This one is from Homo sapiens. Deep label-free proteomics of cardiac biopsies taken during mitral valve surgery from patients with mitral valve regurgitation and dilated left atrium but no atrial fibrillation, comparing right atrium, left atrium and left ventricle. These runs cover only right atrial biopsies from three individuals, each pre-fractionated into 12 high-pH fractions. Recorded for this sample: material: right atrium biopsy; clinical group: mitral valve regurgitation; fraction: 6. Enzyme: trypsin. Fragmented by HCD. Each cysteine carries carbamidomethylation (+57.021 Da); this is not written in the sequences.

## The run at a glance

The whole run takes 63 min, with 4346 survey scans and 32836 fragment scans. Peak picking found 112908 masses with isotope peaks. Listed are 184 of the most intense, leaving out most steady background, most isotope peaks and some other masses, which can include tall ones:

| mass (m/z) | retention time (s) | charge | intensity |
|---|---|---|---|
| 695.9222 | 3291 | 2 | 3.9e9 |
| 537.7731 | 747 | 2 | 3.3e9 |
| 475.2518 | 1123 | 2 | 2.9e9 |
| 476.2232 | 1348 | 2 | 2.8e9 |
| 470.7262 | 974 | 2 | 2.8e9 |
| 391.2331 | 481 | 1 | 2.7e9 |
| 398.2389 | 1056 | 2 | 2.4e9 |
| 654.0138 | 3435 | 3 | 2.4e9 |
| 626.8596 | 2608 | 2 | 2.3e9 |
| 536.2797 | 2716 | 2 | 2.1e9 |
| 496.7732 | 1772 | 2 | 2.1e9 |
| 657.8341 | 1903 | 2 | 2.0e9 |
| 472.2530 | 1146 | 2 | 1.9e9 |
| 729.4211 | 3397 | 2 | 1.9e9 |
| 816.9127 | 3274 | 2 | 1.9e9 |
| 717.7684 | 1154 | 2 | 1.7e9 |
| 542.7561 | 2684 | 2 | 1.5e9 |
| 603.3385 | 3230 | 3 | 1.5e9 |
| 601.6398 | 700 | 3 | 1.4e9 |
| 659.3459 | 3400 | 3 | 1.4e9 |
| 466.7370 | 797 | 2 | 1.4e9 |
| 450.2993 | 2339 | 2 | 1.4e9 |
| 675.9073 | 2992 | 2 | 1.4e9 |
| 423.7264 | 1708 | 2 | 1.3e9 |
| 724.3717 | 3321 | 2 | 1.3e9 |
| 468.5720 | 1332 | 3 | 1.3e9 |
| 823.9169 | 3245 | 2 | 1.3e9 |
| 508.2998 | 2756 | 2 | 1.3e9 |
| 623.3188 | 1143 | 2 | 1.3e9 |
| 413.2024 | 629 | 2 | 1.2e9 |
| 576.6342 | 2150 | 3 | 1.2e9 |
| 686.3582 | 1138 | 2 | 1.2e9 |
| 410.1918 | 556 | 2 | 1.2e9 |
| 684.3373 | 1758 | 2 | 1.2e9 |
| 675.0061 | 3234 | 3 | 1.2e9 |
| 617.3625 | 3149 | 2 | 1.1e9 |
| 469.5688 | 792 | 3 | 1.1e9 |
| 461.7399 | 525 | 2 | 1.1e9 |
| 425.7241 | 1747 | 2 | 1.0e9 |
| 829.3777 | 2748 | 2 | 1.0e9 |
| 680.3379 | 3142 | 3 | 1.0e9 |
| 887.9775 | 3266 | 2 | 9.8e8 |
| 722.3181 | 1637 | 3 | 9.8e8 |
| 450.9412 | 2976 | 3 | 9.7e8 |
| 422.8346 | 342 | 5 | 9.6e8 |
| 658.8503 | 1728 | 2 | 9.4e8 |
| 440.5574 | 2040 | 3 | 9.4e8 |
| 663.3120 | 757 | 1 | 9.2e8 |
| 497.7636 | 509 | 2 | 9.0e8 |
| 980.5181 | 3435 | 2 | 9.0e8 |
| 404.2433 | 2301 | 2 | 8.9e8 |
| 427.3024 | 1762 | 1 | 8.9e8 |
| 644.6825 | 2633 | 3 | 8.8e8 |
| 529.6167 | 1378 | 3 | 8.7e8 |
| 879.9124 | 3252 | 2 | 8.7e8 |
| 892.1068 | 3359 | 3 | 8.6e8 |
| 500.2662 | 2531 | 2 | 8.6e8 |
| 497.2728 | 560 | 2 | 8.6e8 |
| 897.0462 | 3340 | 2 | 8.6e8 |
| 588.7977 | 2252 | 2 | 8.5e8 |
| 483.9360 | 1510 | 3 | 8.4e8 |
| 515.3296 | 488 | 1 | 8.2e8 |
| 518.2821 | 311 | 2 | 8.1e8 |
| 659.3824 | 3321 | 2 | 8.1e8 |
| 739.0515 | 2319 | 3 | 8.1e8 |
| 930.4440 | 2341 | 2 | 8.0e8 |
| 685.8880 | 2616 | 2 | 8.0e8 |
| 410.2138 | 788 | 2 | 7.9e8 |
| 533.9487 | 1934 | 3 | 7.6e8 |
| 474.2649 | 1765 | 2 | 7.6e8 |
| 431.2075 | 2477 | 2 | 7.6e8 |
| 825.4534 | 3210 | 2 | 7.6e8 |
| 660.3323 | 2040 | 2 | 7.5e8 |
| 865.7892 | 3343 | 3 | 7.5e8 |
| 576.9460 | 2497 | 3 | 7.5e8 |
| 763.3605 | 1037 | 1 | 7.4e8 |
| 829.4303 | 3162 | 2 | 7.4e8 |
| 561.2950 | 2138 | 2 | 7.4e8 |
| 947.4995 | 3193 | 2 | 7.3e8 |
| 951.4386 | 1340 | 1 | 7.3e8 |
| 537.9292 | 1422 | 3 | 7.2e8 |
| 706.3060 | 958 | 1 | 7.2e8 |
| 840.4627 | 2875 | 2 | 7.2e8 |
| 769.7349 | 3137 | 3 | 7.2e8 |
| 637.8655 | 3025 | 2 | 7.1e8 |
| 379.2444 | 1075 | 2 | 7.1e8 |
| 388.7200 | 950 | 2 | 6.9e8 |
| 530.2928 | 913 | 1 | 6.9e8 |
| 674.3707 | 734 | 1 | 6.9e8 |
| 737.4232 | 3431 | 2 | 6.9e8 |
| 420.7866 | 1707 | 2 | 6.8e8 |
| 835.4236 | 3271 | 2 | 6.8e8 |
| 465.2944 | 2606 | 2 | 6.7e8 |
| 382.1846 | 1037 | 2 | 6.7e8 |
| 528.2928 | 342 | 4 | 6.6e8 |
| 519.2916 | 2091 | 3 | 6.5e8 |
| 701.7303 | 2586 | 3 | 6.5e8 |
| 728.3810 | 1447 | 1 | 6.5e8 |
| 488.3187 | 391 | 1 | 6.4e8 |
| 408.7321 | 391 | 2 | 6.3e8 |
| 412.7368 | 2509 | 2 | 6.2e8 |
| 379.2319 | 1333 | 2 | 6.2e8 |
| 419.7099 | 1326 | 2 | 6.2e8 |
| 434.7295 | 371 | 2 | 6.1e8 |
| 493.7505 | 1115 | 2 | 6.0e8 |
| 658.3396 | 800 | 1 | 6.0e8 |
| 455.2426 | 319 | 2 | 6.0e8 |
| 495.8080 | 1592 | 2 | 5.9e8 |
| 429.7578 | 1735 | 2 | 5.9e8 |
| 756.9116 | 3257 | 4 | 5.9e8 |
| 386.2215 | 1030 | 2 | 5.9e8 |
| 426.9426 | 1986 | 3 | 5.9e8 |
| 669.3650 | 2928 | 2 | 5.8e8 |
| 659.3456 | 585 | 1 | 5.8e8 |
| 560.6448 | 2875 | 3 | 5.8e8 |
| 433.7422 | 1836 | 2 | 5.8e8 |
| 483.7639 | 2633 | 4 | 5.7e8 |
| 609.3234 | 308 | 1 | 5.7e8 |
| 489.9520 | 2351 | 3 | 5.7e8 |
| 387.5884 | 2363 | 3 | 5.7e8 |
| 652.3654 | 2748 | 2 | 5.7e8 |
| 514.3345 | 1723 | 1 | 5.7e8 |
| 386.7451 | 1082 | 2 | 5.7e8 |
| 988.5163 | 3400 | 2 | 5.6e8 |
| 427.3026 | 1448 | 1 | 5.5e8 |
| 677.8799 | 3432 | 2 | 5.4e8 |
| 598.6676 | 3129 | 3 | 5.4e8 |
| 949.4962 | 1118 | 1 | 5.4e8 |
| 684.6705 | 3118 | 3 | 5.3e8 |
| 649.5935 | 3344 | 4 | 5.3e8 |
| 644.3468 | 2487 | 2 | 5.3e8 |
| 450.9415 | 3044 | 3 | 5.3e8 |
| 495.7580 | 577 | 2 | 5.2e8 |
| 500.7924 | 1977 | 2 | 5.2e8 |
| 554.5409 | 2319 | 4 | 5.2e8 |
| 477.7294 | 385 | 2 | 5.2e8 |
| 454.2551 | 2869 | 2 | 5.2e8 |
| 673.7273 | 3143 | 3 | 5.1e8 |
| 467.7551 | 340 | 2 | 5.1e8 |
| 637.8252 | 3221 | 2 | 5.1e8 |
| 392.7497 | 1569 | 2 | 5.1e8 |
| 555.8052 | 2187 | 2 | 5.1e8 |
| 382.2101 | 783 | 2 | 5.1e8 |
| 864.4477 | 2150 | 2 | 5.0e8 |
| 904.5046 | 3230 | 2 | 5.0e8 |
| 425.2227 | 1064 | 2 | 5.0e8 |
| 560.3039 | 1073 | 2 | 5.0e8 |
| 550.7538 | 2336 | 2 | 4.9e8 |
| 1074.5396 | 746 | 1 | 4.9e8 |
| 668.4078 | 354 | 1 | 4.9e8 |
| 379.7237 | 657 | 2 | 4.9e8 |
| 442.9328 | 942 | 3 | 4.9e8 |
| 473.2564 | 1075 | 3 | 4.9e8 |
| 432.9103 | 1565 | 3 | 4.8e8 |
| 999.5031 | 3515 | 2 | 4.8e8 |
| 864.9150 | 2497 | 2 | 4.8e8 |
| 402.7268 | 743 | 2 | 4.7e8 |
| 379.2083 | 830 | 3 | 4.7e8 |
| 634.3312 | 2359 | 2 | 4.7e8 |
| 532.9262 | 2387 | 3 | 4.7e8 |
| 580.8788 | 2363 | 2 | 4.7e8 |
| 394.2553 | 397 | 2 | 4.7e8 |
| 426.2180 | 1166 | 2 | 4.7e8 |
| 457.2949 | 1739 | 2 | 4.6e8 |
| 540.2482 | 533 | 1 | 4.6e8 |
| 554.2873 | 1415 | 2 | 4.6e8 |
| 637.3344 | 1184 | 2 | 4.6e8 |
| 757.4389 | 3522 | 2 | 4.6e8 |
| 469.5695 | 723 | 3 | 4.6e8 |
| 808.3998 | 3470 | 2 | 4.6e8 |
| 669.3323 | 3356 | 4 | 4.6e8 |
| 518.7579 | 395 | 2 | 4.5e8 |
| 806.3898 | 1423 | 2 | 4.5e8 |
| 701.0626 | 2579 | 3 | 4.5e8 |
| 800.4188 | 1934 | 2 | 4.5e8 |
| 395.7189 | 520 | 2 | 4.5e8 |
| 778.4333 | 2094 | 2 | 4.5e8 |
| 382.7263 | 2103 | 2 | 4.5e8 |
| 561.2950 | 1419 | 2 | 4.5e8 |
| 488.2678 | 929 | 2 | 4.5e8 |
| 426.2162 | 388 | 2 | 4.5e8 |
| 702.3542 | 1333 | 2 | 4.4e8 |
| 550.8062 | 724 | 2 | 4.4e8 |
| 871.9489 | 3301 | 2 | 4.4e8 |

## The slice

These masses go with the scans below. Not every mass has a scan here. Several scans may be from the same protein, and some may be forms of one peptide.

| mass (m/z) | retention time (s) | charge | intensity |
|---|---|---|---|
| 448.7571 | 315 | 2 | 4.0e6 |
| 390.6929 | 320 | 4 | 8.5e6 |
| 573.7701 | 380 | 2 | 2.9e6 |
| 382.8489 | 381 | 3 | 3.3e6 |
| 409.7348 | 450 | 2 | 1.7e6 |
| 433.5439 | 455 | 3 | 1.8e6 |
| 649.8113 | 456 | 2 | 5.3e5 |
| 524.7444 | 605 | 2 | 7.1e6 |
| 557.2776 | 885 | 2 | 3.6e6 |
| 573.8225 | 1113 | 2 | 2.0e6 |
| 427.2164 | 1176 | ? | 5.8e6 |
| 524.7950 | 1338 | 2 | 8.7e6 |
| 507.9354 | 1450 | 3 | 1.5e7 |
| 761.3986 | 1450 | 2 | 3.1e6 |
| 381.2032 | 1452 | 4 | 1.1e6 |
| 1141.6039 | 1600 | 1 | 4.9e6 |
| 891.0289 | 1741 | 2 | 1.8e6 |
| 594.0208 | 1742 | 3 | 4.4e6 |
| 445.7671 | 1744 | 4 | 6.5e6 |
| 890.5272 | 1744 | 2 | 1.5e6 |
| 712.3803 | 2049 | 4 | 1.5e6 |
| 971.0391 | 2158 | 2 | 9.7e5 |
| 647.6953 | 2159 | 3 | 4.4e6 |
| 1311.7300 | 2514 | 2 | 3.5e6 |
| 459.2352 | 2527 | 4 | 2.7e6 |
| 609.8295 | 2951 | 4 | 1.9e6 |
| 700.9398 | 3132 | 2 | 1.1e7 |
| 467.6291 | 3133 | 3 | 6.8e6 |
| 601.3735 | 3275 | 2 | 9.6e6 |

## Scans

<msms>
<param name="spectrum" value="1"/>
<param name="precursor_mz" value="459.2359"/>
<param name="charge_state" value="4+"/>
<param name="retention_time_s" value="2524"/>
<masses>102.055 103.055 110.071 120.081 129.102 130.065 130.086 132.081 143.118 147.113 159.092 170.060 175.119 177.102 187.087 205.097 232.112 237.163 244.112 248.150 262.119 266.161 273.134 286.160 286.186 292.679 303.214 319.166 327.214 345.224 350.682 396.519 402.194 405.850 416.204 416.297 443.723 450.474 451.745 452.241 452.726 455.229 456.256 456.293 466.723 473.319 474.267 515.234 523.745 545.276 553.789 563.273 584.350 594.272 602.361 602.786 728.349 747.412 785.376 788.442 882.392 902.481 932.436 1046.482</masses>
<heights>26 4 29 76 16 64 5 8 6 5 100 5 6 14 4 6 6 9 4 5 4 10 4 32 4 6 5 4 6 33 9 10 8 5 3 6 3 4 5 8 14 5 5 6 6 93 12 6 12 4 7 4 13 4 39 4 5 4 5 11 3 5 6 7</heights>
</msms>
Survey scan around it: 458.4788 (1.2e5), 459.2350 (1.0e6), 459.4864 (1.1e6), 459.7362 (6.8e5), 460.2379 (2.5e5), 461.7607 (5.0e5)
Ions assigned: 159.092 [imm W], 473.319 [y4], 120.081 [imm F], 602.361 [y5], 110.071 [imm H], 102.055 [imm E], 129.102 [y1-H2O], 177.102 [int GF-CO], 584.350 [y5-H2O], 523.745 [b8^2+], 788.442 [y6], 266.161 [b2], 237.163 [y4^2+], 452.241 [b3], 1046.482 [b8], 553.789 [y9^2+], 515.234 [b8-NH3^2+], 205.097 [int GF], 327.214 [int GLR], 932.436 [b7], 456.293 [y4-NH3], 466.723 [b7^2+], 292.679 [y5-H2O^2+], 416.297 [y3], 456.256 [int EGLR], 902.481 [y7], 303.214 [y2], 248.150 [b2-H2O], 728.349 [b5], 147.113 [y1], 451.745 [y7^2+], 130.086 [y1-NH3], 785.376 [b6], 262.119 [int FN], 286.186 [y2-NH3], 545.276 [y9-NH3^2+], 563.273 [b13^3+]
ID: HKWFEGFNWEGLRK (prob. 0.99)

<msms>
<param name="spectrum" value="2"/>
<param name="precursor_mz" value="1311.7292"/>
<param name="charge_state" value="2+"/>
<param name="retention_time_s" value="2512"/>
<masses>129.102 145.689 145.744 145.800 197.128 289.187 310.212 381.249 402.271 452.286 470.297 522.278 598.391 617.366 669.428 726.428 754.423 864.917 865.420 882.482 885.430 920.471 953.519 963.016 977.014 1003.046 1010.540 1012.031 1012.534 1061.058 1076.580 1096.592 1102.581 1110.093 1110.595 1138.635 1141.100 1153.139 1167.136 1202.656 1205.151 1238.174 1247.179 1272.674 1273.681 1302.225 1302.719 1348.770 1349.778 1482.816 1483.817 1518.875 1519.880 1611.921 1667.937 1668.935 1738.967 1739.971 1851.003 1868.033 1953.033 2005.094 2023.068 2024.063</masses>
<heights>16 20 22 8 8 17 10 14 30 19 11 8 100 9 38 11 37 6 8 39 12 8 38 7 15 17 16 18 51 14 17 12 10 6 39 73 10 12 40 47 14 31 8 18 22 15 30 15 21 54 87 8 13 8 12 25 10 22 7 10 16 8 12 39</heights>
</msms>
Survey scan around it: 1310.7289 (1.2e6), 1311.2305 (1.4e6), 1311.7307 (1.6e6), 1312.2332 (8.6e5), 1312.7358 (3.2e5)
Ions assigned: 598.391 [y6], 1483.817 [y14 isotope], 1138.635 [b10], 1482.816 [y14], 1012.534 [b18^2+ isotope], 2024.063 [b18 isotope], 882.482 [b7], 1110.595 [b20^2+ isotope], 669.428 [y7], 953.519 [b8], 754.423 [b6], 402.271 [y4], 1668.935 [y16 isotope], 1739.971 [y17 isotope], 1273.681 [y12 isotope], 1349.778 [b12 isotope], 452.286 [b4-H2O], 1012.031 [b18^2+], 1272.674 [y12], 289.187 [y3], 1010.540 [b9], 129.102 [y1-H2O], 1348.770 [b12], 381.249 [int PIGL], 1519.880 [b14 isotope], 1667.937 [y16], 2023.068 [b18], 726.428 [a6], 470.297 [b4], 1738.967 [y17], 310.212 [int PVL], 1102.581 [y10], 617.366 [b5], 197.128 [int PV], 1518.875 [b14], 1110.093 [b20^2+]
ID: VLKEFHQAGKPIGLCCIAPVLAAK picked at isotope +2 (prob. 0.99)

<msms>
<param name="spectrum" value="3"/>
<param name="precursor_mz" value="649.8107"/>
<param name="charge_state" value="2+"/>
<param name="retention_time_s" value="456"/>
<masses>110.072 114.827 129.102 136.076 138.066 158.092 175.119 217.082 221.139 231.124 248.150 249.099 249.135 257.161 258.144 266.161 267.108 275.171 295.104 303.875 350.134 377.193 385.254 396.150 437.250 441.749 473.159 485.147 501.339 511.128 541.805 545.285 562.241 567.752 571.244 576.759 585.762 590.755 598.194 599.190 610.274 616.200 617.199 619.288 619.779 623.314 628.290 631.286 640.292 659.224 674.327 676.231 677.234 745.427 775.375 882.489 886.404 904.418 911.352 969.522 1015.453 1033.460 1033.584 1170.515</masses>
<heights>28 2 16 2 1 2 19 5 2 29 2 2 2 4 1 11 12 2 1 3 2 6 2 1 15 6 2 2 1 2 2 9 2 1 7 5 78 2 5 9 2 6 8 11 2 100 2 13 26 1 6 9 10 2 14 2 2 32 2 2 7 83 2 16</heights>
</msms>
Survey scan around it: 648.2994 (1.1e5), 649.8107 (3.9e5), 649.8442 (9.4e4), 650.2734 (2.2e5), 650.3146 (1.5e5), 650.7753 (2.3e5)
Ions assigned: 1033.460 [y8], 585.762 [y9^2+], 904.418 [y7], 110.072 [imm H], 175.119 [y1], 1170.515 [y9], 775.375 [y6], 267.108 [int HE], 266.161 [b2], 545.285 [y4], 1015.453 [y8-H2O], 674.327 [y5], 377.193 [b3-H2O], 576.759 [y9-H2O^2+], 249.135 [b2-NH3], 385.254 [y3], 249.099 [int HE-H2O], 886.404 [y7-H2O], 248.150 [b2-H2O], 158.092 [y1-NH3], 396.150 [int HEE]
ID: KHEETECPLR (prob. 0.99)

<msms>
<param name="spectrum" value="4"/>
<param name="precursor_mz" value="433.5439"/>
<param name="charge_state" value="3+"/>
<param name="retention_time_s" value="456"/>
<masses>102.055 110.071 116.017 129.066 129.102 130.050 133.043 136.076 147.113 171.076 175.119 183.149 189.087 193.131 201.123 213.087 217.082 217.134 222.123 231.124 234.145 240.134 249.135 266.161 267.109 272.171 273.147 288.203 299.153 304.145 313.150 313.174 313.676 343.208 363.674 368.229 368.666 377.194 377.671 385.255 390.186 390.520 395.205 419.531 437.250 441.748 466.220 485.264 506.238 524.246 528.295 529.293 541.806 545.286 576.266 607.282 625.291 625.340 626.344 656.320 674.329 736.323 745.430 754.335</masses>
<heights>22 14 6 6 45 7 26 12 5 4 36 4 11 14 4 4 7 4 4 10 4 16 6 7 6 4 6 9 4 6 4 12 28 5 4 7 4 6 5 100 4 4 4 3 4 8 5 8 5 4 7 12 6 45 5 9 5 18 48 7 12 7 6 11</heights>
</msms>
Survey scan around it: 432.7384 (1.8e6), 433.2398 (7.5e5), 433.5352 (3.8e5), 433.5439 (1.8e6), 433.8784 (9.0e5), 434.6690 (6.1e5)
The same neutral mass as scan 3, in a different charge state and at about the same time. Recurring here: that scan's b2, y1, y3, y4 and y5.
Ions assigned: 385.255 [y3], 545.286 [y4], 175.119 [y1], 133.043 [imm C(cam)], 102.055 [imm E], 193.131 [y3^2+], 110.071 [imm H], 674.329 [y5], 754.335 [b6], 288.203 [y2], 607.282 [b5-H2O], 368.229 [y3-NH3], 736.323 [b6-H2O], 266.161 [b2], 656.320 [y5-H2O], 304.145 [b5-H2O^2+], 377.194 [b3-H2O], 273.147 [y4^2+], 267.109 [int HE], 249.135 [b2-NH3], 506.238 [b4-H2O], 625.291 [b5], 377.671 [b6^2+], 395.205 [b3], 524.246 [b4], 313.150 [b5^2+], 368.666 [b6-H2O^2+]
ID: KHEETECPLR (prob. 0.99)

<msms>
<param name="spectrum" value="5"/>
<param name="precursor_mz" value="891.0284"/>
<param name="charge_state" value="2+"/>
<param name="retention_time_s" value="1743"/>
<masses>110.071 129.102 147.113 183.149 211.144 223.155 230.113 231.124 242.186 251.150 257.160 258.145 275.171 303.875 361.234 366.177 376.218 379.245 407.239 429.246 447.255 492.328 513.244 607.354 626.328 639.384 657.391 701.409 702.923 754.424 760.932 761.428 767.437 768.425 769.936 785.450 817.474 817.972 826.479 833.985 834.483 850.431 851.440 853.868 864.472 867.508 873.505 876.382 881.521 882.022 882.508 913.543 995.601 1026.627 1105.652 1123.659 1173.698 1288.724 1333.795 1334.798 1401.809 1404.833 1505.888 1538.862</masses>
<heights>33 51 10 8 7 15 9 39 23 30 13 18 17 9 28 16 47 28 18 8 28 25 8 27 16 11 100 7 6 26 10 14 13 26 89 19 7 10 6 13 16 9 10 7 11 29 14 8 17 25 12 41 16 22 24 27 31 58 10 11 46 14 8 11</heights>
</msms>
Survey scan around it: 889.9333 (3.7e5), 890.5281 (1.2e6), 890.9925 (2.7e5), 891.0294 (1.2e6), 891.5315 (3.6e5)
Ions assigned: 657.391 [y6], 769.936 [y13^2+], 1288.724 [y11], 129.102 [y1-H2O], 376.218 [y3], 1401.809 [y12], 913.543 [y8], 110.071 [imm H], 1173.698 [y10], 251.150 [int HL], 867.508 [b7], 361.234 [b3-H2O], 447.255 [y4], 379.245 [b3], 1123.659 [b9], 607.354 [b5], 768.425 [y7-NH3], 754.424 [b6], 882.022 [p-H2O^2+ isotope], 492.328 [b4], 1105.652 [b9-H2O], 242.186 [b2], 1026.627 [y9], 785.450 [y7], 258.145 [y2-NH3], 275.171 [y2], 881.521 [p-H2O^2+], 834.483 [y14^2+ isotope], 366.177 [int HLD], 995.601 [b8], 223.155 [int HL-CO], 761.428 [y13-NH3^2+], 1404.833 [b12], 257.160 [y2-H2O], 833.985 [y14^2+], 767.437 [y7-H2O], 1538.862 [y13], 1334.798 [b11 isotope], 639.384 [y6-H2O], 147.113 [y1], 760.932 [y13-H2O^2+], 817.972 [b14^2+ isotope], 1333.795 [b11], 230.113 [int TQ], 1505.888 [b13], 513.244 [int HLDF], 429.246 [y4-H2O], 183.149 [int PL-CO], 211.144 [int PL], 701.409 [y12^2+], 817.474 [b14^2+], 702.923 [b12^2+]
ID: LKHLDFLKQPLATQK picked at isotope +1 (prob. 0.99)

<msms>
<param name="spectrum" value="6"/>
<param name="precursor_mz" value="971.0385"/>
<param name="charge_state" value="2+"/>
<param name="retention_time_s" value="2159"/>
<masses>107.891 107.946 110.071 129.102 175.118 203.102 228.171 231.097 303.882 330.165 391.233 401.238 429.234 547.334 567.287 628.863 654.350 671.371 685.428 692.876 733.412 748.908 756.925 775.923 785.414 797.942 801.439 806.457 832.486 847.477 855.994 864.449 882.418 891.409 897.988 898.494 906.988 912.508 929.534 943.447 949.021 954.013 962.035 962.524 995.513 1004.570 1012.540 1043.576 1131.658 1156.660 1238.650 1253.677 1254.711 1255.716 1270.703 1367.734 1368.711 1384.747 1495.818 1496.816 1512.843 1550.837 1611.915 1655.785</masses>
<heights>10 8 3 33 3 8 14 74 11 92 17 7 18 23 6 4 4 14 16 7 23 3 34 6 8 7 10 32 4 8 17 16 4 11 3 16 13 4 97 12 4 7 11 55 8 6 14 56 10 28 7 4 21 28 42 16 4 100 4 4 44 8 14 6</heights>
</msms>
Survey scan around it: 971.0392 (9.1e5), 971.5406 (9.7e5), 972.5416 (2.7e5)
Ions assigned: 1384.747 [y11], 929.534 [y7], 330.165 [b3], 231.097 [b2], 1043.576 [y8], 962.524 [p-NH3^2+], 1512.843 [y12], 1270.703 [y10], 756.925 [y12^2+], 129.102 [y1-H2O], 806.457 [y13^2+], 1156.660 [y9], 733.412 [y5], 547.334 [y4], 429.234 [b4], 855.994 [y14^2+], 391.233 [y3], 898.494 [b8], 228.171 [int VK], 1611.915 [y13], 1012.540 [b9], 671.371 [b6], 962.035 [p-H2O^2+], 847.477 [y14-NH3^2+], 1550.837 [b13], 995.513 [b9-NH3], 203.102 [a2], 785.414 [b7], 692.876 [y11^2+], 401.238 [a4], 797.942 [y13-NH3^2+], 775.923 [b13^2+], 654.350 [b6-NH3], 1496.816 [y12-NH3 isotope], 1495.818 [y12-NH3], 1253.677 [y10-NH3], 912.508 [y7-NH3], 832.486 [y6], 897.988 [b15^2+]
ID: TEVVKNNLNPVWRPFK (prob. 0.99)

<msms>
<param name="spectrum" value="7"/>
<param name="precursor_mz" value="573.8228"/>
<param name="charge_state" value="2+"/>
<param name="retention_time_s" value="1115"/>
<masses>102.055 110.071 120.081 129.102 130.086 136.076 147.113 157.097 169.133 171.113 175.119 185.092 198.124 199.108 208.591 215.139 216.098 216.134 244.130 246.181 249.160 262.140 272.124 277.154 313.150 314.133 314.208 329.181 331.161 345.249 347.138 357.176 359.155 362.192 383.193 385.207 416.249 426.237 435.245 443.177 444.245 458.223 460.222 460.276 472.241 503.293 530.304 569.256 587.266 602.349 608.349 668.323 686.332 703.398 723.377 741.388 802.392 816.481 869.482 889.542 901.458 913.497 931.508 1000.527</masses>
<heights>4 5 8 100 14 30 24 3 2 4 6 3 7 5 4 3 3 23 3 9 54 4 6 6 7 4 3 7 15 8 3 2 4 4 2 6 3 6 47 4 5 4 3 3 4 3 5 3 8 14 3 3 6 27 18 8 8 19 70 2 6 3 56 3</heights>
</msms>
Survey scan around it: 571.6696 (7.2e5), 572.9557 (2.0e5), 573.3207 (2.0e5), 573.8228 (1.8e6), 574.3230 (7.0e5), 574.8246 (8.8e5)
Ions assigned: 129.102 [y1-H2O], 931.508 [y9], 703.398 [y7], 147.113 [y1], 216.134 [b2], 816.481 [y8], 331.161 [b3], 602.349 [y6], 130.086 [y1-NH3], 246.181 [y2], 802.392 [b8], 345.249 [y3], 198.124 [b2-H2O], 313.150 [b3-H2O], 426.237 [b4-H2O], 901.458 [b9], 385.207 [int ADVV], 530.304 [y10^2+], 199.108 [b2-NH3], 444.245 [b4], 314.133 [b3-NH3], 359.155 [int TAAD], 1000.527 [b10], 416.249 [a4], 460.276 [y4], 244.130 [int TAA], 913.497 [y9-H2O], 357.176 [int AADV]
ID: SKDLTAADVVK (prob. 0.99)

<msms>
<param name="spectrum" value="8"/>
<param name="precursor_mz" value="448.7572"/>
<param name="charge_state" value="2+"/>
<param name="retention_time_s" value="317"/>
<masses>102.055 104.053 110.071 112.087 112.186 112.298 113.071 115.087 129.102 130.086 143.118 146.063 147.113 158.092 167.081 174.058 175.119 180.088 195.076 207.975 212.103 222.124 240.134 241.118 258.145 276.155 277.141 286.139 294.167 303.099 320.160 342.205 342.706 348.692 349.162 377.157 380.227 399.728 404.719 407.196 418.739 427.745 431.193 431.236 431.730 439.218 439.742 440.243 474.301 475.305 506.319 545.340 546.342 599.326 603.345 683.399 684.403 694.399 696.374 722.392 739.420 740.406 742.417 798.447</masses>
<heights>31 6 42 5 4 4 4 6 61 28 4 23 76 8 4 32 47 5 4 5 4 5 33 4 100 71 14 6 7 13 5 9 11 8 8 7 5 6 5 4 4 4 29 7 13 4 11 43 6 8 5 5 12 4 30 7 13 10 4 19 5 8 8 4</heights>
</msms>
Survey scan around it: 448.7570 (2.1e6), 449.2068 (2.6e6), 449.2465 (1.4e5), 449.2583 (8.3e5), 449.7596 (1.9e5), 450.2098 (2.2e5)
Ions assigned: 276.155 [b2-H2O], 175.119 [y1], 440.243 [p-NH3^2+], 110.071 [imm H], 102.055 [imm E], 603.345 [y5], 722.392 [b6], 277.141 [b2-NH3], 694.399 [a6], 742.417 [y6-NH3], 158.092 [y1-NH3], 294.167 [b2], 506.319 [b4], 380.227 [y6^2+], 112.087 [imm R-NH3]
ID: HRLVSER (prob. 0.60); something else (prob. 0.40)

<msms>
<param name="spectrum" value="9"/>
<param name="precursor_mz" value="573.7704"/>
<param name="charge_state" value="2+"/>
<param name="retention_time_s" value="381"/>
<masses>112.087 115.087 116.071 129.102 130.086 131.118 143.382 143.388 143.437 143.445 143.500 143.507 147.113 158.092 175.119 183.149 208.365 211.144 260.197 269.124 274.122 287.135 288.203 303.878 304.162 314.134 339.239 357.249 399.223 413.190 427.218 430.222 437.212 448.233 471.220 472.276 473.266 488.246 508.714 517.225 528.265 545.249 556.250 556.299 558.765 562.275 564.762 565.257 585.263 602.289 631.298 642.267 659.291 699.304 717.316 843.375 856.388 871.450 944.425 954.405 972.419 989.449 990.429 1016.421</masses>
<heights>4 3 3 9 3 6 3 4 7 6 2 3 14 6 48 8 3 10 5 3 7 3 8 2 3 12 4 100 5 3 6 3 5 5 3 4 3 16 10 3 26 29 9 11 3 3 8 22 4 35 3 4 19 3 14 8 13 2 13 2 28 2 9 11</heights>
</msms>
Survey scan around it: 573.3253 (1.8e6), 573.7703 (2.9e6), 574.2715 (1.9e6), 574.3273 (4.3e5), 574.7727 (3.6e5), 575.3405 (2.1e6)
Ions assigned: 175.119 [y1], 602.289 [y5], 545.249 [b4], 972.419 [b8], 565.257 [p-NH3^2+], 659.291 [b5], 488.246 [y4], 717.316 [y6], 856.388 [y7-NH3], 944.425 [a8], 314.134 [int PSE], 1016.421 [y8-NH3], 508.714 [y8-NH3^2+], 564.762 [p-H2O^2+], 843.375 [b7], 274.122 [b2], 158.092 [y1-NH3], 437.212 [y7^2+], 112.087 [imm R-NH3], 642.267 [b5-NH3], 585.263 [y5-NH3], 430.222 [b3], 517.225 [y8^2+], 631.298 [a5], 471.220 [y4-NH3], 699.304 [y6-H2O], 287.135 [y2-NH3], 304.162 [y2], 954.405 [b8-H2O]
ID: LCRDNPSER (prob. 0.99)

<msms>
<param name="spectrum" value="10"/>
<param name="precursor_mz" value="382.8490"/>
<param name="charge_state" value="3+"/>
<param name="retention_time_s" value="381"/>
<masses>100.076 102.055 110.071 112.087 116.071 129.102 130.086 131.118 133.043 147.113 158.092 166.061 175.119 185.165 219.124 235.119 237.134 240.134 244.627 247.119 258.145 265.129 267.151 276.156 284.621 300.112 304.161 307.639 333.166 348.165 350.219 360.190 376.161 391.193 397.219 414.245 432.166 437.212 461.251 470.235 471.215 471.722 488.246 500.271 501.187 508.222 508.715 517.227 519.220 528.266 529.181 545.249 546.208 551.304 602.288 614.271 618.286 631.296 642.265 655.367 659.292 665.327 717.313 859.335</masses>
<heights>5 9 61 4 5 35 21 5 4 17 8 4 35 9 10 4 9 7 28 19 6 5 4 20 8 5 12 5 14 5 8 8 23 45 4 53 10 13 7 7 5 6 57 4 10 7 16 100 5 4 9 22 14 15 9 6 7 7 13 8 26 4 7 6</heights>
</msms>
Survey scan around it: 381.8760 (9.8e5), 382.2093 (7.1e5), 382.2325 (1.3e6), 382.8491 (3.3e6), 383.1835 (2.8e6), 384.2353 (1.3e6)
Same neutral mass as scan 9, at another charge and at about the same time. The peaks in common include that scan's b5, y1, y2, y4, y5, y6, y7^2+ and y8^2+.
Ions assigned: 517.227 [y8^2+], 488.246 [y4], 391.193 [y3], 175.119 [y1], 244.627 [y4^2+], 659.292 [b5], 545.249 [b4], 508.715 [y8-NH3^2+], 546.208 [int CRDN], 642.265 [b5-NH3], 437.212 [y7^2+], 304.161 [y2], 432.166 [int CRD], 602.288 [y5], 102.055 [imm E], 158.092 [y1-NH3], 717.313 [y6], 470.235 [y4-H2O], 631.296 [a5], 508.222 [y8-H2O^2+], 471.215 [y4-NH3], 133.043 [imm C(cam)], 112.087 [imm R-NH3]
ID: LCRDNPSER (prob. 0.99)

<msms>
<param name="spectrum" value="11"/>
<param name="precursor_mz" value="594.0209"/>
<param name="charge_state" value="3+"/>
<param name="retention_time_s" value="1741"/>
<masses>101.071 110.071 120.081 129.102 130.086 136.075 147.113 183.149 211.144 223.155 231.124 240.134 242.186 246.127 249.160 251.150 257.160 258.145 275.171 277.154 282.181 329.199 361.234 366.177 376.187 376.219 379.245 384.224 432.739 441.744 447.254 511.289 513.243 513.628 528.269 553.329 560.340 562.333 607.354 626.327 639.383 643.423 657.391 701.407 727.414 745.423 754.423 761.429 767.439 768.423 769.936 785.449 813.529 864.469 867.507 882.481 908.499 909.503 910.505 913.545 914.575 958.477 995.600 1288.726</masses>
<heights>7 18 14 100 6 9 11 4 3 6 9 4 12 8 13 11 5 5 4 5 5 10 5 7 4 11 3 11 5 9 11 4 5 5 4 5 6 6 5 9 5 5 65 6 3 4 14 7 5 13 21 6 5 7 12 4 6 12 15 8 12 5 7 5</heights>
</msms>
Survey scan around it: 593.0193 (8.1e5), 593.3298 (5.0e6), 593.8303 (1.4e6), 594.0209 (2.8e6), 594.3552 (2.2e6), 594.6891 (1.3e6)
Ions assigned: 129.102 [y1-H2O], 657.391 [y6], 769.936 [y13^2+], 110.071 [imm H], 120.081 [imm F], 754.423 [b6], 768.423 [y7-NH3], 867.507 [b7], 242.186 [b2], 251.150 [int HL], 147.113 [y1], 376.219 [y3], 384.224 [y7-H2O^2+], 447.254 [y4], 329.199 [y6^2+], 913.545 [y8], 366.177 [int HLD], 101.071 [imm Q], 761.429 [y13-NH3^2+], 995.600 [b8], 560.340 [y5], 223.155 [int HL-CO], 562.333 [b9^2+], 130.086 [y1-NH3], 701.407 [y12^2+], 785.449 [y7], 767.439 [y7-H2O], 258.145 [y2-NH3], 513.243 [int HLDF], 639.383 [y6-H2O], 257.160 [y2-H2O], 607.354 [b5], 361.234 [b3-H2O], 1288.726 [y11], 553.329 [b9-H2O^2+], 282.181 [int PLA], 513.628 [y13^3+], 183.149 [int PL-CO], 275.171 [y2], 511.289 [int PLATQ], 376.187 [int LDF], 379.245 [b3], 211.144 [int PL]
ID: LKHLDFLKQPLATQK (prob. 0.99)

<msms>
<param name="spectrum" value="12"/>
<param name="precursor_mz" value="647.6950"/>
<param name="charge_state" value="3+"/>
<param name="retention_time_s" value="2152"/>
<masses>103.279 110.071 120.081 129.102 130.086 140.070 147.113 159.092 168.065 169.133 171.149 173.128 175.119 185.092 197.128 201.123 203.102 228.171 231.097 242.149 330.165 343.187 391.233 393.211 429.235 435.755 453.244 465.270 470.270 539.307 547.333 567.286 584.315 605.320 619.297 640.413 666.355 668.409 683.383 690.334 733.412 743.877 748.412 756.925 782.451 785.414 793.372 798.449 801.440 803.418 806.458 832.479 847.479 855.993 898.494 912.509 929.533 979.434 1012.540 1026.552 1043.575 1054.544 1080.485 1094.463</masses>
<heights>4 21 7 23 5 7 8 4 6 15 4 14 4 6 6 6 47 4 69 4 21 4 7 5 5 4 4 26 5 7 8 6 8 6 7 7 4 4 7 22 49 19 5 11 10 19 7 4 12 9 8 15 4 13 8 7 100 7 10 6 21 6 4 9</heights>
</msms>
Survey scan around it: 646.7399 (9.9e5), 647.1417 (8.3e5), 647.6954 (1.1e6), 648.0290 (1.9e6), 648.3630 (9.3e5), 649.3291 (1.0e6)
The same neutral mass as scan 6, at another charge and at about the same time. Recurring here: scan 6's y4, y5, y6, y7, y8, y12^2+, y13^2+ and y14^2+.
Ions assigned: 929.533 [y7], 231.097 [b2], 733.412 [y5], 203.102 [a2], 465.270 [y7^2+], 129.102 [y1-H2O], 1043.575 [y8], 330.165 [b3], 785.414 [b7], 832.479 [y6], 169.133 [int PV-CO], 855.993 [y14^2+], 756.925 [y12^2+], 1012.540 [b9], 147.113 [y1], 898.494 [b8], 547.333 [y4], 806.458 [y13^2+], 539.307 [int PVWR], 391.233 [y3], 120.081 [imm F], 912.509 [y7-NH3], 1026.552 [y8-NH3], 197.128 [int PV], 748.412 [y12-NH3^2+], 429.235 [b4], 130.086 [y1-NH3], 393.211 [b7^2+], 470.270 [int KNNL], 228.171 [int VK], 847.479 [y14-NH3^2+], 343.187 [int WR], 159.092 [imm W]
ID: TEVVKNNLNPVWRPFK (prob. 0.99)

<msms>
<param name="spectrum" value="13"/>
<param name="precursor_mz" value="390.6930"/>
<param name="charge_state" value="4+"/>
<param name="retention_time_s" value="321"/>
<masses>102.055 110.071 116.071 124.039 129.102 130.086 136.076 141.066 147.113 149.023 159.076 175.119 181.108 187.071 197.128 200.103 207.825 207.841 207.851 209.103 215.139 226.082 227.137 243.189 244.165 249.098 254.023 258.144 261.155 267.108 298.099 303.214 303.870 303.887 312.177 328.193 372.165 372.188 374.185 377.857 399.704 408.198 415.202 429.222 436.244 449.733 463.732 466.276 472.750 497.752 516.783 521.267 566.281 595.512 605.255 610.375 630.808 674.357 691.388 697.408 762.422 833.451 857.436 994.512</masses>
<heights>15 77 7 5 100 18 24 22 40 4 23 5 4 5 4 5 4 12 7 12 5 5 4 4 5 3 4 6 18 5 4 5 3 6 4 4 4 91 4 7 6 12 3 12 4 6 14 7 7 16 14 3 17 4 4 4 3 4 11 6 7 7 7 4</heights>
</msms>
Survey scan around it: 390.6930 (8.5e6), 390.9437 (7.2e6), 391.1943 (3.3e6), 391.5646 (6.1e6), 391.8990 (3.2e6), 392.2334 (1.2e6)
Ions assigned: 129.102 [y1-H2O], 110.071 [imm H], 147.113 [y1], 159.076 [a2], 130.086 [y1-NH3], 566.281 [y9^2+], 497.752 [y8^2+], 102.055 [imm E], 429.222 [y7^2+], 857.436 [y7], 377.857 [y9^3+], 258.144 [int SGL], 697.408 [y6], 303.214 [y2], 187.071 [b2], 610.375 [y5], 630.808 [y10^2+]
ID: GEIEHHCSGLHRK (prob. 0.99)

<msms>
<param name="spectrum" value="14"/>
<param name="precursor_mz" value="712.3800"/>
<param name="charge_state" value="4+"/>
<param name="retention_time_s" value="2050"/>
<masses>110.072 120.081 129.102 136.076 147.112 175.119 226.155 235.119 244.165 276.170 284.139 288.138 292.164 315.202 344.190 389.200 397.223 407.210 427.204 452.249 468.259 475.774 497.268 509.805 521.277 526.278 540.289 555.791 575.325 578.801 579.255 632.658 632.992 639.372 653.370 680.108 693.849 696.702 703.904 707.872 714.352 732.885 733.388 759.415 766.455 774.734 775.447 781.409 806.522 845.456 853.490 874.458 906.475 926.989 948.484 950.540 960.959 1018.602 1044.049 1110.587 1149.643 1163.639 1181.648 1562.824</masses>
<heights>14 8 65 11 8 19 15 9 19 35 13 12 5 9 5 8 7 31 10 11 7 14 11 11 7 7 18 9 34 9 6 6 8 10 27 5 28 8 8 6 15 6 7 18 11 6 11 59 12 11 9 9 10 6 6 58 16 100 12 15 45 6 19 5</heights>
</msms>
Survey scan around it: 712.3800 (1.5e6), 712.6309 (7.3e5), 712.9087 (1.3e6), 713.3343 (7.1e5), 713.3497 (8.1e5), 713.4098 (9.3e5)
Ions assigned: 781.409 [y13^2+], 950.540 [y8], 653.370 [y5], 175.119 [y1], 540.289 [y4], 759.415 [b6], 226.155 [b2], 475.774 [y8^2+], 110.072 [imm H], 1044.049 [y17^2+], 497.268 [b8^2+], 136.076 [imm Y], 452.249 [int KPPE], 845.456 [y14^2+], 766.455 [y6], 427.204 [y3], 906.475 [y22^3+], 853.490 [y7], 578.801 [b9^2+], 555.791 [y9^2+], 632.992 [b15^3+ isotope], 526.278 [int PHYK], 521.277 [y13^3+], 733.388 [y12^2+ isotope], 397.223 [int PWL], 468.259 [int PWLA], 707.872 [p-NH3^4+], 732.885 [y12^2+], 926.989 [y15^2+], 632.658 [b15^3+], 948.484 [b15^2+], 680.108 [y22^4+]
ID: KPWLAYPHYKPPEKCPSIILHDR picked at isotope +1 (prob. 0.99)

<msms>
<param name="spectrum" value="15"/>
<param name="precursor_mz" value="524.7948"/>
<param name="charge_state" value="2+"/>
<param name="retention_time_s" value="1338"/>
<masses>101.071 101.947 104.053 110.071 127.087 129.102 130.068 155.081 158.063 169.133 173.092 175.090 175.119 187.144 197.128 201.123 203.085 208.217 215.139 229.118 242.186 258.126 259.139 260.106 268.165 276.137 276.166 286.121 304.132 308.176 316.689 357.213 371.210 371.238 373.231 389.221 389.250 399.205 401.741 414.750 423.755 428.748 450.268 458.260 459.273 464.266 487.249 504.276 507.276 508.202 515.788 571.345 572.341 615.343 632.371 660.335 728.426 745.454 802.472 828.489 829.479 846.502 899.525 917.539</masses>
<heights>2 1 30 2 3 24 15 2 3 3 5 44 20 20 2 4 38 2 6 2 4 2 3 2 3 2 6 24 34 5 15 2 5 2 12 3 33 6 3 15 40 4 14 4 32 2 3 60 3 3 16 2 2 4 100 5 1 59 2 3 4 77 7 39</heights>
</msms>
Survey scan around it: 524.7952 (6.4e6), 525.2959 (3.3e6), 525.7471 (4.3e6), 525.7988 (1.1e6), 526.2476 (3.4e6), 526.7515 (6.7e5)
Ions assigned: 632.371 [y5], 846.502 [y7], 504.276 [y4], 745.454 [y6], 175.090 [a2], 423.755 [y7^2+], 917.539 [y8], 203.085 [b2], 304.132 [b3], 389.250 [y3], 459.273 [y8^2+], 104.053 [imm M], 286.121 [b3-H2O], 187.144 [int TL-CO], 175.119 [y1], 515.788 [p-H2O^2+], 414.750 [y7-H2O^2+], 316.689 [y5^2+], 450.268 [y8-H2O^2+], 373.231 [y6^2+], 899.525 [y8-H2O], 276.166 [y2], 215.139 [int TL], 399.205 [b4-H2O], 660.335 [b6], 308.176 [y5-NH3^2+], 173.092 [int AT], 242.186 [int LK], 615.343 [y5-NH3], 201.123 [int DI-CO], 829.479 [y7-NH3], 458.260 [int TLKD], 487.249 [y4-NH3], 828.489 [y7-H2O], 259.139 [y2-NH3], 276.137 [a3], 357.213 [int LKD], 229.118 [int DI], 155.081 [int AT-H2O], 197.128 [int TL-H2O], 371.238 [y3-H2O], 728.426 [y6-NH3]
ID: MATLKDITR (prob. 0.99)

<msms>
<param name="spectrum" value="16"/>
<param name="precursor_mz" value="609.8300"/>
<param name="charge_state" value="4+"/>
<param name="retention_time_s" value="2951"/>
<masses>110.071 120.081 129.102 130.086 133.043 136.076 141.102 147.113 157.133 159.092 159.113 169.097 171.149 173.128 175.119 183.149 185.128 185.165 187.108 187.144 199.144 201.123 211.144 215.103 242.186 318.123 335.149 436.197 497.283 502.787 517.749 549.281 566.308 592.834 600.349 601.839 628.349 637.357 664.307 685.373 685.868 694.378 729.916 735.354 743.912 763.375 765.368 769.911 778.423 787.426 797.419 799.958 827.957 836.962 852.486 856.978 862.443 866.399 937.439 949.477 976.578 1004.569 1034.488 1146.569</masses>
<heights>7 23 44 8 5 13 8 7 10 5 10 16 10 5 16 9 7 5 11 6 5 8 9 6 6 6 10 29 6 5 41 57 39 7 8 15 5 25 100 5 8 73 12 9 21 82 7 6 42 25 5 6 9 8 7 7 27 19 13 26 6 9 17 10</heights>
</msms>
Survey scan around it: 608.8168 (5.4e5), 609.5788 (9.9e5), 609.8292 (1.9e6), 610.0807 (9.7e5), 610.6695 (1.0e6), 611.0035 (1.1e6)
Ions assigned: nothing assigned
ID: not identified

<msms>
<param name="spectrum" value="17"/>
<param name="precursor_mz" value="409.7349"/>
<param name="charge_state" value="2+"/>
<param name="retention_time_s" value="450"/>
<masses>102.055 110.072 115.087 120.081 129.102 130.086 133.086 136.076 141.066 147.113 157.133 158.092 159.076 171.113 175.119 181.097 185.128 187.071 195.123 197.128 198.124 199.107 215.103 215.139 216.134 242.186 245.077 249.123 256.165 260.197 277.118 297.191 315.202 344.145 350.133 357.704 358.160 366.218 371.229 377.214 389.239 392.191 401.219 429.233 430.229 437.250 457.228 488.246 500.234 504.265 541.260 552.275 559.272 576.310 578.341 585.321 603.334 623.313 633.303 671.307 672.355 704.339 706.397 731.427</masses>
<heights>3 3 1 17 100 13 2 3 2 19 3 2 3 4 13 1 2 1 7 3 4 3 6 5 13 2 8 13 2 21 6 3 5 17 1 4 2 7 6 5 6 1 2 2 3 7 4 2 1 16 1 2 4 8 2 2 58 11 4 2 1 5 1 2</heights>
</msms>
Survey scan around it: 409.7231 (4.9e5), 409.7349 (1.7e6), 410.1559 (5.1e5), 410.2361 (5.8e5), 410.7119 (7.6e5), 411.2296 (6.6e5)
Ions assigned: 129.102 [y1-H2O], 603.334 [y5], 260.197 [y2], 147.113 [y1], 344.145 [int VDE], 504.265 [y4], 216.134 [b2], 130.086 [y1-NH3], 366.218 [y6^2+], 389.239 [y3], 371.229 [y3-H2O], 315.202 [b3], 198.124 [b2-H2O], 559.272 [b5], 357.704 [y6-NH3^2+], 457.228 [int VDEL], 297.191 [b3-H2O], 102.055 [imm E], 430.229 [b4], 199.107 [b2-NH3], 358.160 [int DEL], 242.186 [y2-H2O], 731.427 [y6], 585.321 [y5-H2O], 401.219 [p-NH3^2+], 541.260 [b5-H2O], 672.355 [b6]
ID: SKVDELK (prob. 0.99)

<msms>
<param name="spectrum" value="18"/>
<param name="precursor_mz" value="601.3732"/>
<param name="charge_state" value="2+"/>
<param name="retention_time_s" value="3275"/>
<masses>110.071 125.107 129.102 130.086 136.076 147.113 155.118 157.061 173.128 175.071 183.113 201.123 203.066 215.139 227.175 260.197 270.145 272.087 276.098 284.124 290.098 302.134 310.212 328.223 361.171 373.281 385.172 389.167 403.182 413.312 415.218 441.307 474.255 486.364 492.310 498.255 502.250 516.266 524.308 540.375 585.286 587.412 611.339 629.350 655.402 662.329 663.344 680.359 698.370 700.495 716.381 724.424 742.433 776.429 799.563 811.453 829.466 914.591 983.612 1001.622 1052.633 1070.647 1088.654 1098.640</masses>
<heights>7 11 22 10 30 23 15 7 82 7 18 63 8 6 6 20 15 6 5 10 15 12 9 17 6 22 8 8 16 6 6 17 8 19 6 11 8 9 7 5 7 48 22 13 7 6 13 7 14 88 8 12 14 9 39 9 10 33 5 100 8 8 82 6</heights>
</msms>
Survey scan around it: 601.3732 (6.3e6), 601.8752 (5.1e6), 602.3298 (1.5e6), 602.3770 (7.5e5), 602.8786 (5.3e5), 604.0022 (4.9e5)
Ions assigned: 1001.622 [y9], 700.495 [y6], 173.128 [a2], 1088.654 [y10], 201.123 [b2], 587.412 [y5], 799.563 [y7], 914.591 [y8], 147.113 [y1], 129.102 [y1-H2O], 373.281 [y3], 260.197 [y2], 486.364 [y4], 183.113 [b2-H2O], 441.307 [int LTLL], 328.223 [int LTL], 403.182 [b4], 290.098 [int SSD], 270.145 [b3-H2O], 698.370 [b7-H2O], 302.134 [int SDV], 829.466 [b8], 130.086 [y1-NH3], 284.124 [int SDV-H2O], 811.453 [b8-H2O], 310.212 [int LTL-H2O], 385.172 [b4-H2O], 389.167 [int SSDV], 502.250 [b5], 716.381 [b7], 1070.647 [y10-H2O], 203.066 [int SD], 474.255 [a5], 175.071 [int SS], 157.061 [int SS-H2O], 272.087 [int SSD-H2O], 492.310 [y9-H2O^2+], 415.218 [int SDVL], 215.139 [int LT], 227.175 [int LL], 983.612 [y9-H2O]
ID: LSSDVLTLLIK (prob. 0.99)

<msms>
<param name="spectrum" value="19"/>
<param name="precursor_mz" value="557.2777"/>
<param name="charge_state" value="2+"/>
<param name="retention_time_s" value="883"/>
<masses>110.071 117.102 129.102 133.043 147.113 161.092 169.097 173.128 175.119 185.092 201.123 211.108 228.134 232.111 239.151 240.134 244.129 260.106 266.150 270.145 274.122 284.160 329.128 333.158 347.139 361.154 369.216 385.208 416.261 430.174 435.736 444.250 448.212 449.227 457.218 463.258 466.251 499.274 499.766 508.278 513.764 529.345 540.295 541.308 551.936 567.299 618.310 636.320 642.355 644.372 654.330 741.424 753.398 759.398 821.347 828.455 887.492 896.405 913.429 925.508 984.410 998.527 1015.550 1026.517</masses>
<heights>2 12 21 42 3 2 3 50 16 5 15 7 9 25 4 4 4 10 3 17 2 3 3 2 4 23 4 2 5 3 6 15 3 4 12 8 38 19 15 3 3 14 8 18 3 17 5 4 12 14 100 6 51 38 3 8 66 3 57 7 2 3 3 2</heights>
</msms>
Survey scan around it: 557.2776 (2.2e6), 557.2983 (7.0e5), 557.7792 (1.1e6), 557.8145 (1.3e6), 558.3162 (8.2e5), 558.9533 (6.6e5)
Ions assigned: 654.330 [y6], 913.429 [y8], 753.398 [y7], 173.128 [a2], 133.043 [imm C(cam)], 466.251 [y4], 232.111 [int CV-CO], 361.154 [b3], 567.299 [y5], 175.119 [y1], 201.123 [b2], 457.218 [y8^2+], 260.106 [int CV], 449.227 [y4-NH3], 347.139 [int CVS], 636.320 [y6-H2O], 513.764 [y9^2+], 896.405 [y8-NH3], 329.128 [int CVS-H2O], 448.212 [y8-H2O^2+], 110.071 [imm H], 333.158 [a3], 385.208 [int VSTP], 1026.517 [y9], 274.122 [int LC]
ID: SLCVSTPGHR (prob. 0.99)
Apparently also in the isolation window: VQKDDIQIR (2+), giving 228.134 [b2], 416.261 [y3], 529.345 [y4], 644.372 [y5], 759.398 [y6], 887.492 [y7], 1015.550 [y8]

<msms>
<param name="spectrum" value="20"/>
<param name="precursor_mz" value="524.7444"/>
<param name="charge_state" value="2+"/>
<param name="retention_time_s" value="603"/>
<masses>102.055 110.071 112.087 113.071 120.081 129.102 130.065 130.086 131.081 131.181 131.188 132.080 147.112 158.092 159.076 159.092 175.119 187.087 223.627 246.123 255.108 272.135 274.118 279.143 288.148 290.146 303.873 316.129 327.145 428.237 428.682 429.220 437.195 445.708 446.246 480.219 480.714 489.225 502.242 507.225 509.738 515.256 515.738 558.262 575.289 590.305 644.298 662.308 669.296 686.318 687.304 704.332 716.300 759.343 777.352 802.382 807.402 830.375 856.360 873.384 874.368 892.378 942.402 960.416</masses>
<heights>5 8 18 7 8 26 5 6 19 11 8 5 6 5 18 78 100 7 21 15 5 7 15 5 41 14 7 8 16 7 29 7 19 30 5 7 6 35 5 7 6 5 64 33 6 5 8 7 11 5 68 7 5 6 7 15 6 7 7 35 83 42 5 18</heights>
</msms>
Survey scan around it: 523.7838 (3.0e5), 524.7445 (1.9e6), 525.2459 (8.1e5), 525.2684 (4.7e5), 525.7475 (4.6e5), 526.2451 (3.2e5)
Ions assigned: 175.119 [y1], 874.368 [b7], 159.092 [imm W], 687.304 [y5-NH3], 515.738 [p-H2O^2+], 288.148 [y4^2+], 489.225 [y7^2+], 873.384 [y6-NH3], 558.262 [y4-NH3], 445.708 [y6^2+], 428.682 [b7-H2O^2+], 437.195 [y6-NH3^2+], 131.081 [a2], 960.416 [y7-NH3], 159.076 [b2], 112.087 [imm R-NH3], 327.145 [b3-H2O], 274.118 [int SW], 246.123 [int SW-CO], 290.146 [y2], 316.129 [int WE], 856.360 [b7-H2O], 704.332 [y5], 428.237 [y3-H2O], 272.135 [y2-H2O], 429.220 [y3-NH3], 480.219 [y7-H2O^2+], 575.289 [y4], 480.714 [y7-NH3^2+], 759.343 [b6], 279.143 [y4-H2O^2+], 158.092 [y1-NH3], 102.055 [imm E], 686.318 [y5-H2O], 446.246 [y3]
ID: ASWEERDR (prob. 0.99)

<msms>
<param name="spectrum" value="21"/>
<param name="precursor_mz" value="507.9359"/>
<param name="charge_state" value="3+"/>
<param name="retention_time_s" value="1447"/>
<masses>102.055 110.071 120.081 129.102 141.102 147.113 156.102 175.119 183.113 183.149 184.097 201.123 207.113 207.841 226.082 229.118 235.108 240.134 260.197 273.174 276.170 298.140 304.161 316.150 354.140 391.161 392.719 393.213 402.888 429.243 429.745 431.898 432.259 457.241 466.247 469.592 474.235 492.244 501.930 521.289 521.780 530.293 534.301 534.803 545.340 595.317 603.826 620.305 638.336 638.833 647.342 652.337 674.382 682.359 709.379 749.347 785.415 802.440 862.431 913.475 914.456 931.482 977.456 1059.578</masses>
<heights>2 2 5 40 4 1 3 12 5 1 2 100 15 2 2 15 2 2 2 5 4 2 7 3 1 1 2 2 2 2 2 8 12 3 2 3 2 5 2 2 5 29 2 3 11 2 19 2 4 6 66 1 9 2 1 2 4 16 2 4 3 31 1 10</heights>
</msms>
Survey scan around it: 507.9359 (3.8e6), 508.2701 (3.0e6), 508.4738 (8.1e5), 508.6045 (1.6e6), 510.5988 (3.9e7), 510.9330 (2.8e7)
Ions assigned: 201.123 [a2], 647.342 [y10^2+], 931.482 [y7], 530.293 [y8^2+], 603.826 [y9^2+], 802.440 [y6], 207.113 [int SF-CO], 229.118 [b2], 432.259 [y3], 175.119 [y1], 545.340 [y4], 1059.578 [y8], 674.382 [y5], 431.898 [y10^3+], 304.161 [y2], 638.833 [y10-NH3^2+], 492.244 [int SFKE], 521.780 [y8-NH3^2+], 120.081 [imm F], 273.174 [y4^2+], 638.336 [y10-H2O^2+], 276.170 [int FK], 913.475 [y7-H2O], 785.415 [y6-NH3], 469.592 [y11^3+], 914.456 [y7-NH3], 316.150 [b3], 457.241 [y7-H2O^2+], 501.930 [p-H2O^3+], 466.247 [y7^2+], 298.140 [b3-H2O], 235.108 [int SF], 102.055 [imm E], 393.213 [y6-NH3^2+], 392.719 [y6-H2O^2+], 595.317 [y9-NH3^2+], 521.289 [y8-H2O^2+], 402.888 [y9^3+], 977.456 [b8]
ID: DLSFKEQELKER (prob. 0.99)

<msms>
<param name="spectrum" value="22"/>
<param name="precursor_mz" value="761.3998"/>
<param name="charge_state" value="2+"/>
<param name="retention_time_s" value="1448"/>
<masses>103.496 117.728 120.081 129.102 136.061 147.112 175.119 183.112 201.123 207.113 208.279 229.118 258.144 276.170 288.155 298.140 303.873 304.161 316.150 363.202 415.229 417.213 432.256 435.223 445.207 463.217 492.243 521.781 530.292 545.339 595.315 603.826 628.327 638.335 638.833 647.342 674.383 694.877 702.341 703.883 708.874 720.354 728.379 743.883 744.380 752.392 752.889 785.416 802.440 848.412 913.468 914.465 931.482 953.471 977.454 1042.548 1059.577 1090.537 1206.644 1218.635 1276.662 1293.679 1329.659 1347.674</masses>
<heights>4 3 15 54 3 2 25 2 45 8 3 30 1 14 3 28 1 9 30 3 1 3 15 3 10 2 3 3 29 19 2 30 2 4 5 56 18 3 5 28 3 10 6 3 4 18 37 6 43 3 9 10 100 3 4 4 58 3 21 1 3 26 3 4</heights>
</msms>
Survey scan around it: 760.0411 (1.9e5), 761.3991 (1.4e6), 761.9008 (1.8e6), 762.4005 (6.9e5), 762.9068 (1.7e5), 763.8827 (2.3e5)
The same neutral mass as scan 21, in a different charge state and at about the same time. Shared peaks include that scan's y4, y5, y6, y7, y8, y8^2+, y9^2+ and y10^2+.
Ions assigned: 931.482 [y7], 1059.577 [y8], 647.342 [y10^2+], 201.123 [a2], 802.440 [y6], 752.889 [p-NH3^2+], 229.118 [b2], 316.150 [b3], 603.826 [y9^2+], 530.292 [y8^2+], 298.140 [b3-H2O], 703.883 [y11^2+], 1293.679 [y10], 175.119 [y1], 1206.644 [y9], 545.339 [y4], 752.392 [p-H2O^2+], 674.383 [y5], 120.081 [imm F], 432.256 [y3], 276.170 [int FK], 445.207 [b4-H2O], 720.354 [b6], 914.465 [y7-H2O isotope], 913.468 [y7-H2O], 304.161 [y2], 785.416 [y6-NH3], 638.833 [y10-NH3^2+], 702.341 [b6-H2O], 638.335 [y10-H2O^2+], 1042.548 [y8-NH3], 1347.674 [b11], 977.454 [b8], 848.412 [b7], 694.877 [y11-H2O^2+], 1329.659 [b11-H2O], 521.781 [y8-NH3^2+], 492.243 [int SFKE], 288.155 [a3], 1090.537 [b9], 363.202 [int SFK], 435.223 [a4], 463.217 [b4], 595.315 [y9-NH3^2+], 1218.635 [b10], 258.144 [int KE], 415.229 [y3-NH3]
ID: DLSFKEQELKER (prob. 0.99)

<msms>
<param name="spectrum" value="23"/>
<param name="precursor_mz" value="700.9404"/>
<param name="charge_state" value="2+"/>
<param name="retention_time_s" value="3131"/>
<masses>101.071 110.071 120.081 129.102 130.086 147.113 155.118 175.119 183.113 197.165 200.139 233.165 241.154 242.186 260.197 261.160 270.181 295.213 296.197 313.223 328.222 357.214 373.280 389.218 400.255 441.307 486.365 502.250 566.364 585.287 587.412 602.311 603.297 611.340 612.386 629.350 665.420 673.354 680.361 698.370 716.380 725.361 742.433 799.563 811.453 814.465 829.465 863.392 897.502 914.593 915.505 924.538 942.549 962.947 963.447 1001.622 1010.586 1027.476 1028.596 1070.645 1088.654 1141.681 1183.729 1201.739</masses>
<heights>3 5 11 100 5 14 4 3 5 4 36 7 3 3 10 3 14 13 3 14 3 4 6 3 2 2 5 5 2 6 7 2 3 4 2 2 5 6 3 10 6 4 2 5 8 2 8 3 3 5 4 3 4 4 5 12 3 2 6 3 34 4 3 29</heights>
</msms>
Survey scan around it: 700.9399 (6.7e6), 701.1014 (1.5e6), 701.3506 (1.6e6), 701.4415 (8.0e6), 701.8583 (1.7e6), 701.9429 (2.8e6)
Compared with scan 18, this peptide measures about 199.13 Da heavier. The peaks in common include that scan's y2, y3, y4, y5, y7, y8, y9 and y10. Moved by the same mass: that scan's b2 to 400.255 (b4 here), b4 to 602.311 (b6 here), b7 to 915.505 (b9 here), b8 to 1028.596 (b10 here).
Ions assigned: 129.102 [y1-H2O], 200.139 [b2], 1088.654 [y10], 1201.739 [y11], 313.223 [b3], 147.113 [y1], 295.213 [b3-H2O], 1001.622 [y9], 260.197 [y2], 587.412 [y5], 1028.596 [b10], 585.287 [b6-NH3], 373.280 [y3], 486.365 [y4], 183.113 [b2-NH3], 799.563 [y7], 914.593 [y8], 665.420 [y12^2+], 130.086 [y1-NH3], 915.505 [b9], 1141.681 [b11], 897.502 [b9-H2O], 1070.645 [y10-H2O], 296.197 [b3-NH3], 328.222 [int LTL], 1010.586 [b10-H2O], 242.186 [y2-H2O], 1183.729 [y11-H2O], 441.307 [int LTLL], 400.255 [b4], 602.311 [b6], 814.465 [b8]
ID: AKLSSDVLTLLIK (prob. 0.99)

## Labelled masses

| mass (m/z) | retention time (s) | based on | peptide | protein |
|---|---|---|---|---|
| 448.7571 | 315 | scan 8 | HRLVSER (uncertain) | - |
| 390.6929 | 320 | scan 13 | GEIEHHCSGLHRK | GLG1 |
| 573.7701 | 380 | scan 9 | LCRDNPSER | PRKG1 |
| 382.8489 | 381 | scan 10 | LCRDNPSER | PRKG1 |
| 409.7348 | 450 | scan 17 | SKVDELK | RALBP1 |
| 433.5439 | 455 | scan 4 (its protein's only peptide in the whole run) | KHEETECPLR | TRAFD1 (rests on one peptide) |
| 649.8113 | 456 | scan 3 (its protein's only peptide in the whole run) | KHEETECPLR | TRAFD1 (rests on one peptide) |
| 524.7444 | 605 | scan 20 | ASWEERDR | MRPS22 |
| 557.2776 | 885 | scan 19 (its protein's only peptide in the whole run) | SLCVSTPGHR | PIGK (rests on one peptide) |
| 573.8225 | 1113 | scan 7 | SKDLTAADVVK | RALBP1 |
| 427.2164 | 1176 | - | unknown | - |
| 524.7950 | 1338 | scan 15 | MATLKDITR | ATP5F1C |
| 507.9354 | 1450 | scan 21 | DLSFKEQELKER | MAP3K20 |
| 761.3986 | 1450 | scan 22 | DLSFKEQELKER | MAP3K20 |
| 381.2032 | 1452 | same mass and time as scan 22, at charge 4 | DLSFKEQELKER | MAP3K20 |
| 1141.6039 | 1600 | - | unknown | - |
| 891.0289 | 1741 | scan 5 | LKHLDFLKQPLATQK picked at isotope +1 | MAP1B |
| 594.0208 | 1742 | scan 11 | LKHLDFLKQPLATQK | MAP1B |
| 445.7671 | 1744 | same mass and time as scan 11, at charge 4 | LKHLDFLKQPLATQK | MAP1B |
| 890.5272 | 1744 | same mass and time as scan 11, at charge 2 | LKHLDFLKQPLATQK | MAP1B |
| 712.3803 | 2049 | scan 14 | KPWLAYPHYKPPEKCPSIILHDR picked at isotope +1 | PCYOX1 |
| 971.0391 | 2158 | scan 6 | TEVVKNNLNPVWRPFK | CPNE3 |
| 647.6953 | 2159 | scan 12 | TEVVKNNLNPVWRPFK | CPNE3 |
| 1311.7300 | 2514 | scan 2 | VLKEFHQAGKPIGLCCIAPVLAAK picked at isotope +2 | GATD3 |
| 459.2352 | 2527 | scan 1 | HKWFEGFNWEGLRK | PRKG1 |
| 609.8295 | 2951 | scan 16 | unknown | - |
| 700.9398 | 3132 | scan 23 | AKLSSDVLTLLIK | LONP1 |
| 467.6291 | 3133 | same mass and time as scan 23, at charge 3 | AKLSSDVLTLLIK | LONP1 |
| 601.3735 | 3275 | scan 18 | LSSDVLTLLIK | LONP1 |

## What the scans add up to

- Scans 1, 9 and 10: 2 peptides of cGMP-dependent protein kinase 1 (PRKG1, Q13976). These scans cover residues 594-602 and 616-629 of its 671 residues.
- Scans 7 and 17: 2 peptides of RalA-binding protein 1 (RALBP1, Q15311). These scans cover residues 151-161 and 238-244 of its 655 residues.
- Scans 18 and 23: 2 peptides of Lon protease homolog, mitochondrial (LONP1, P36776). These scans cover residues 689-701 of its 959 residues.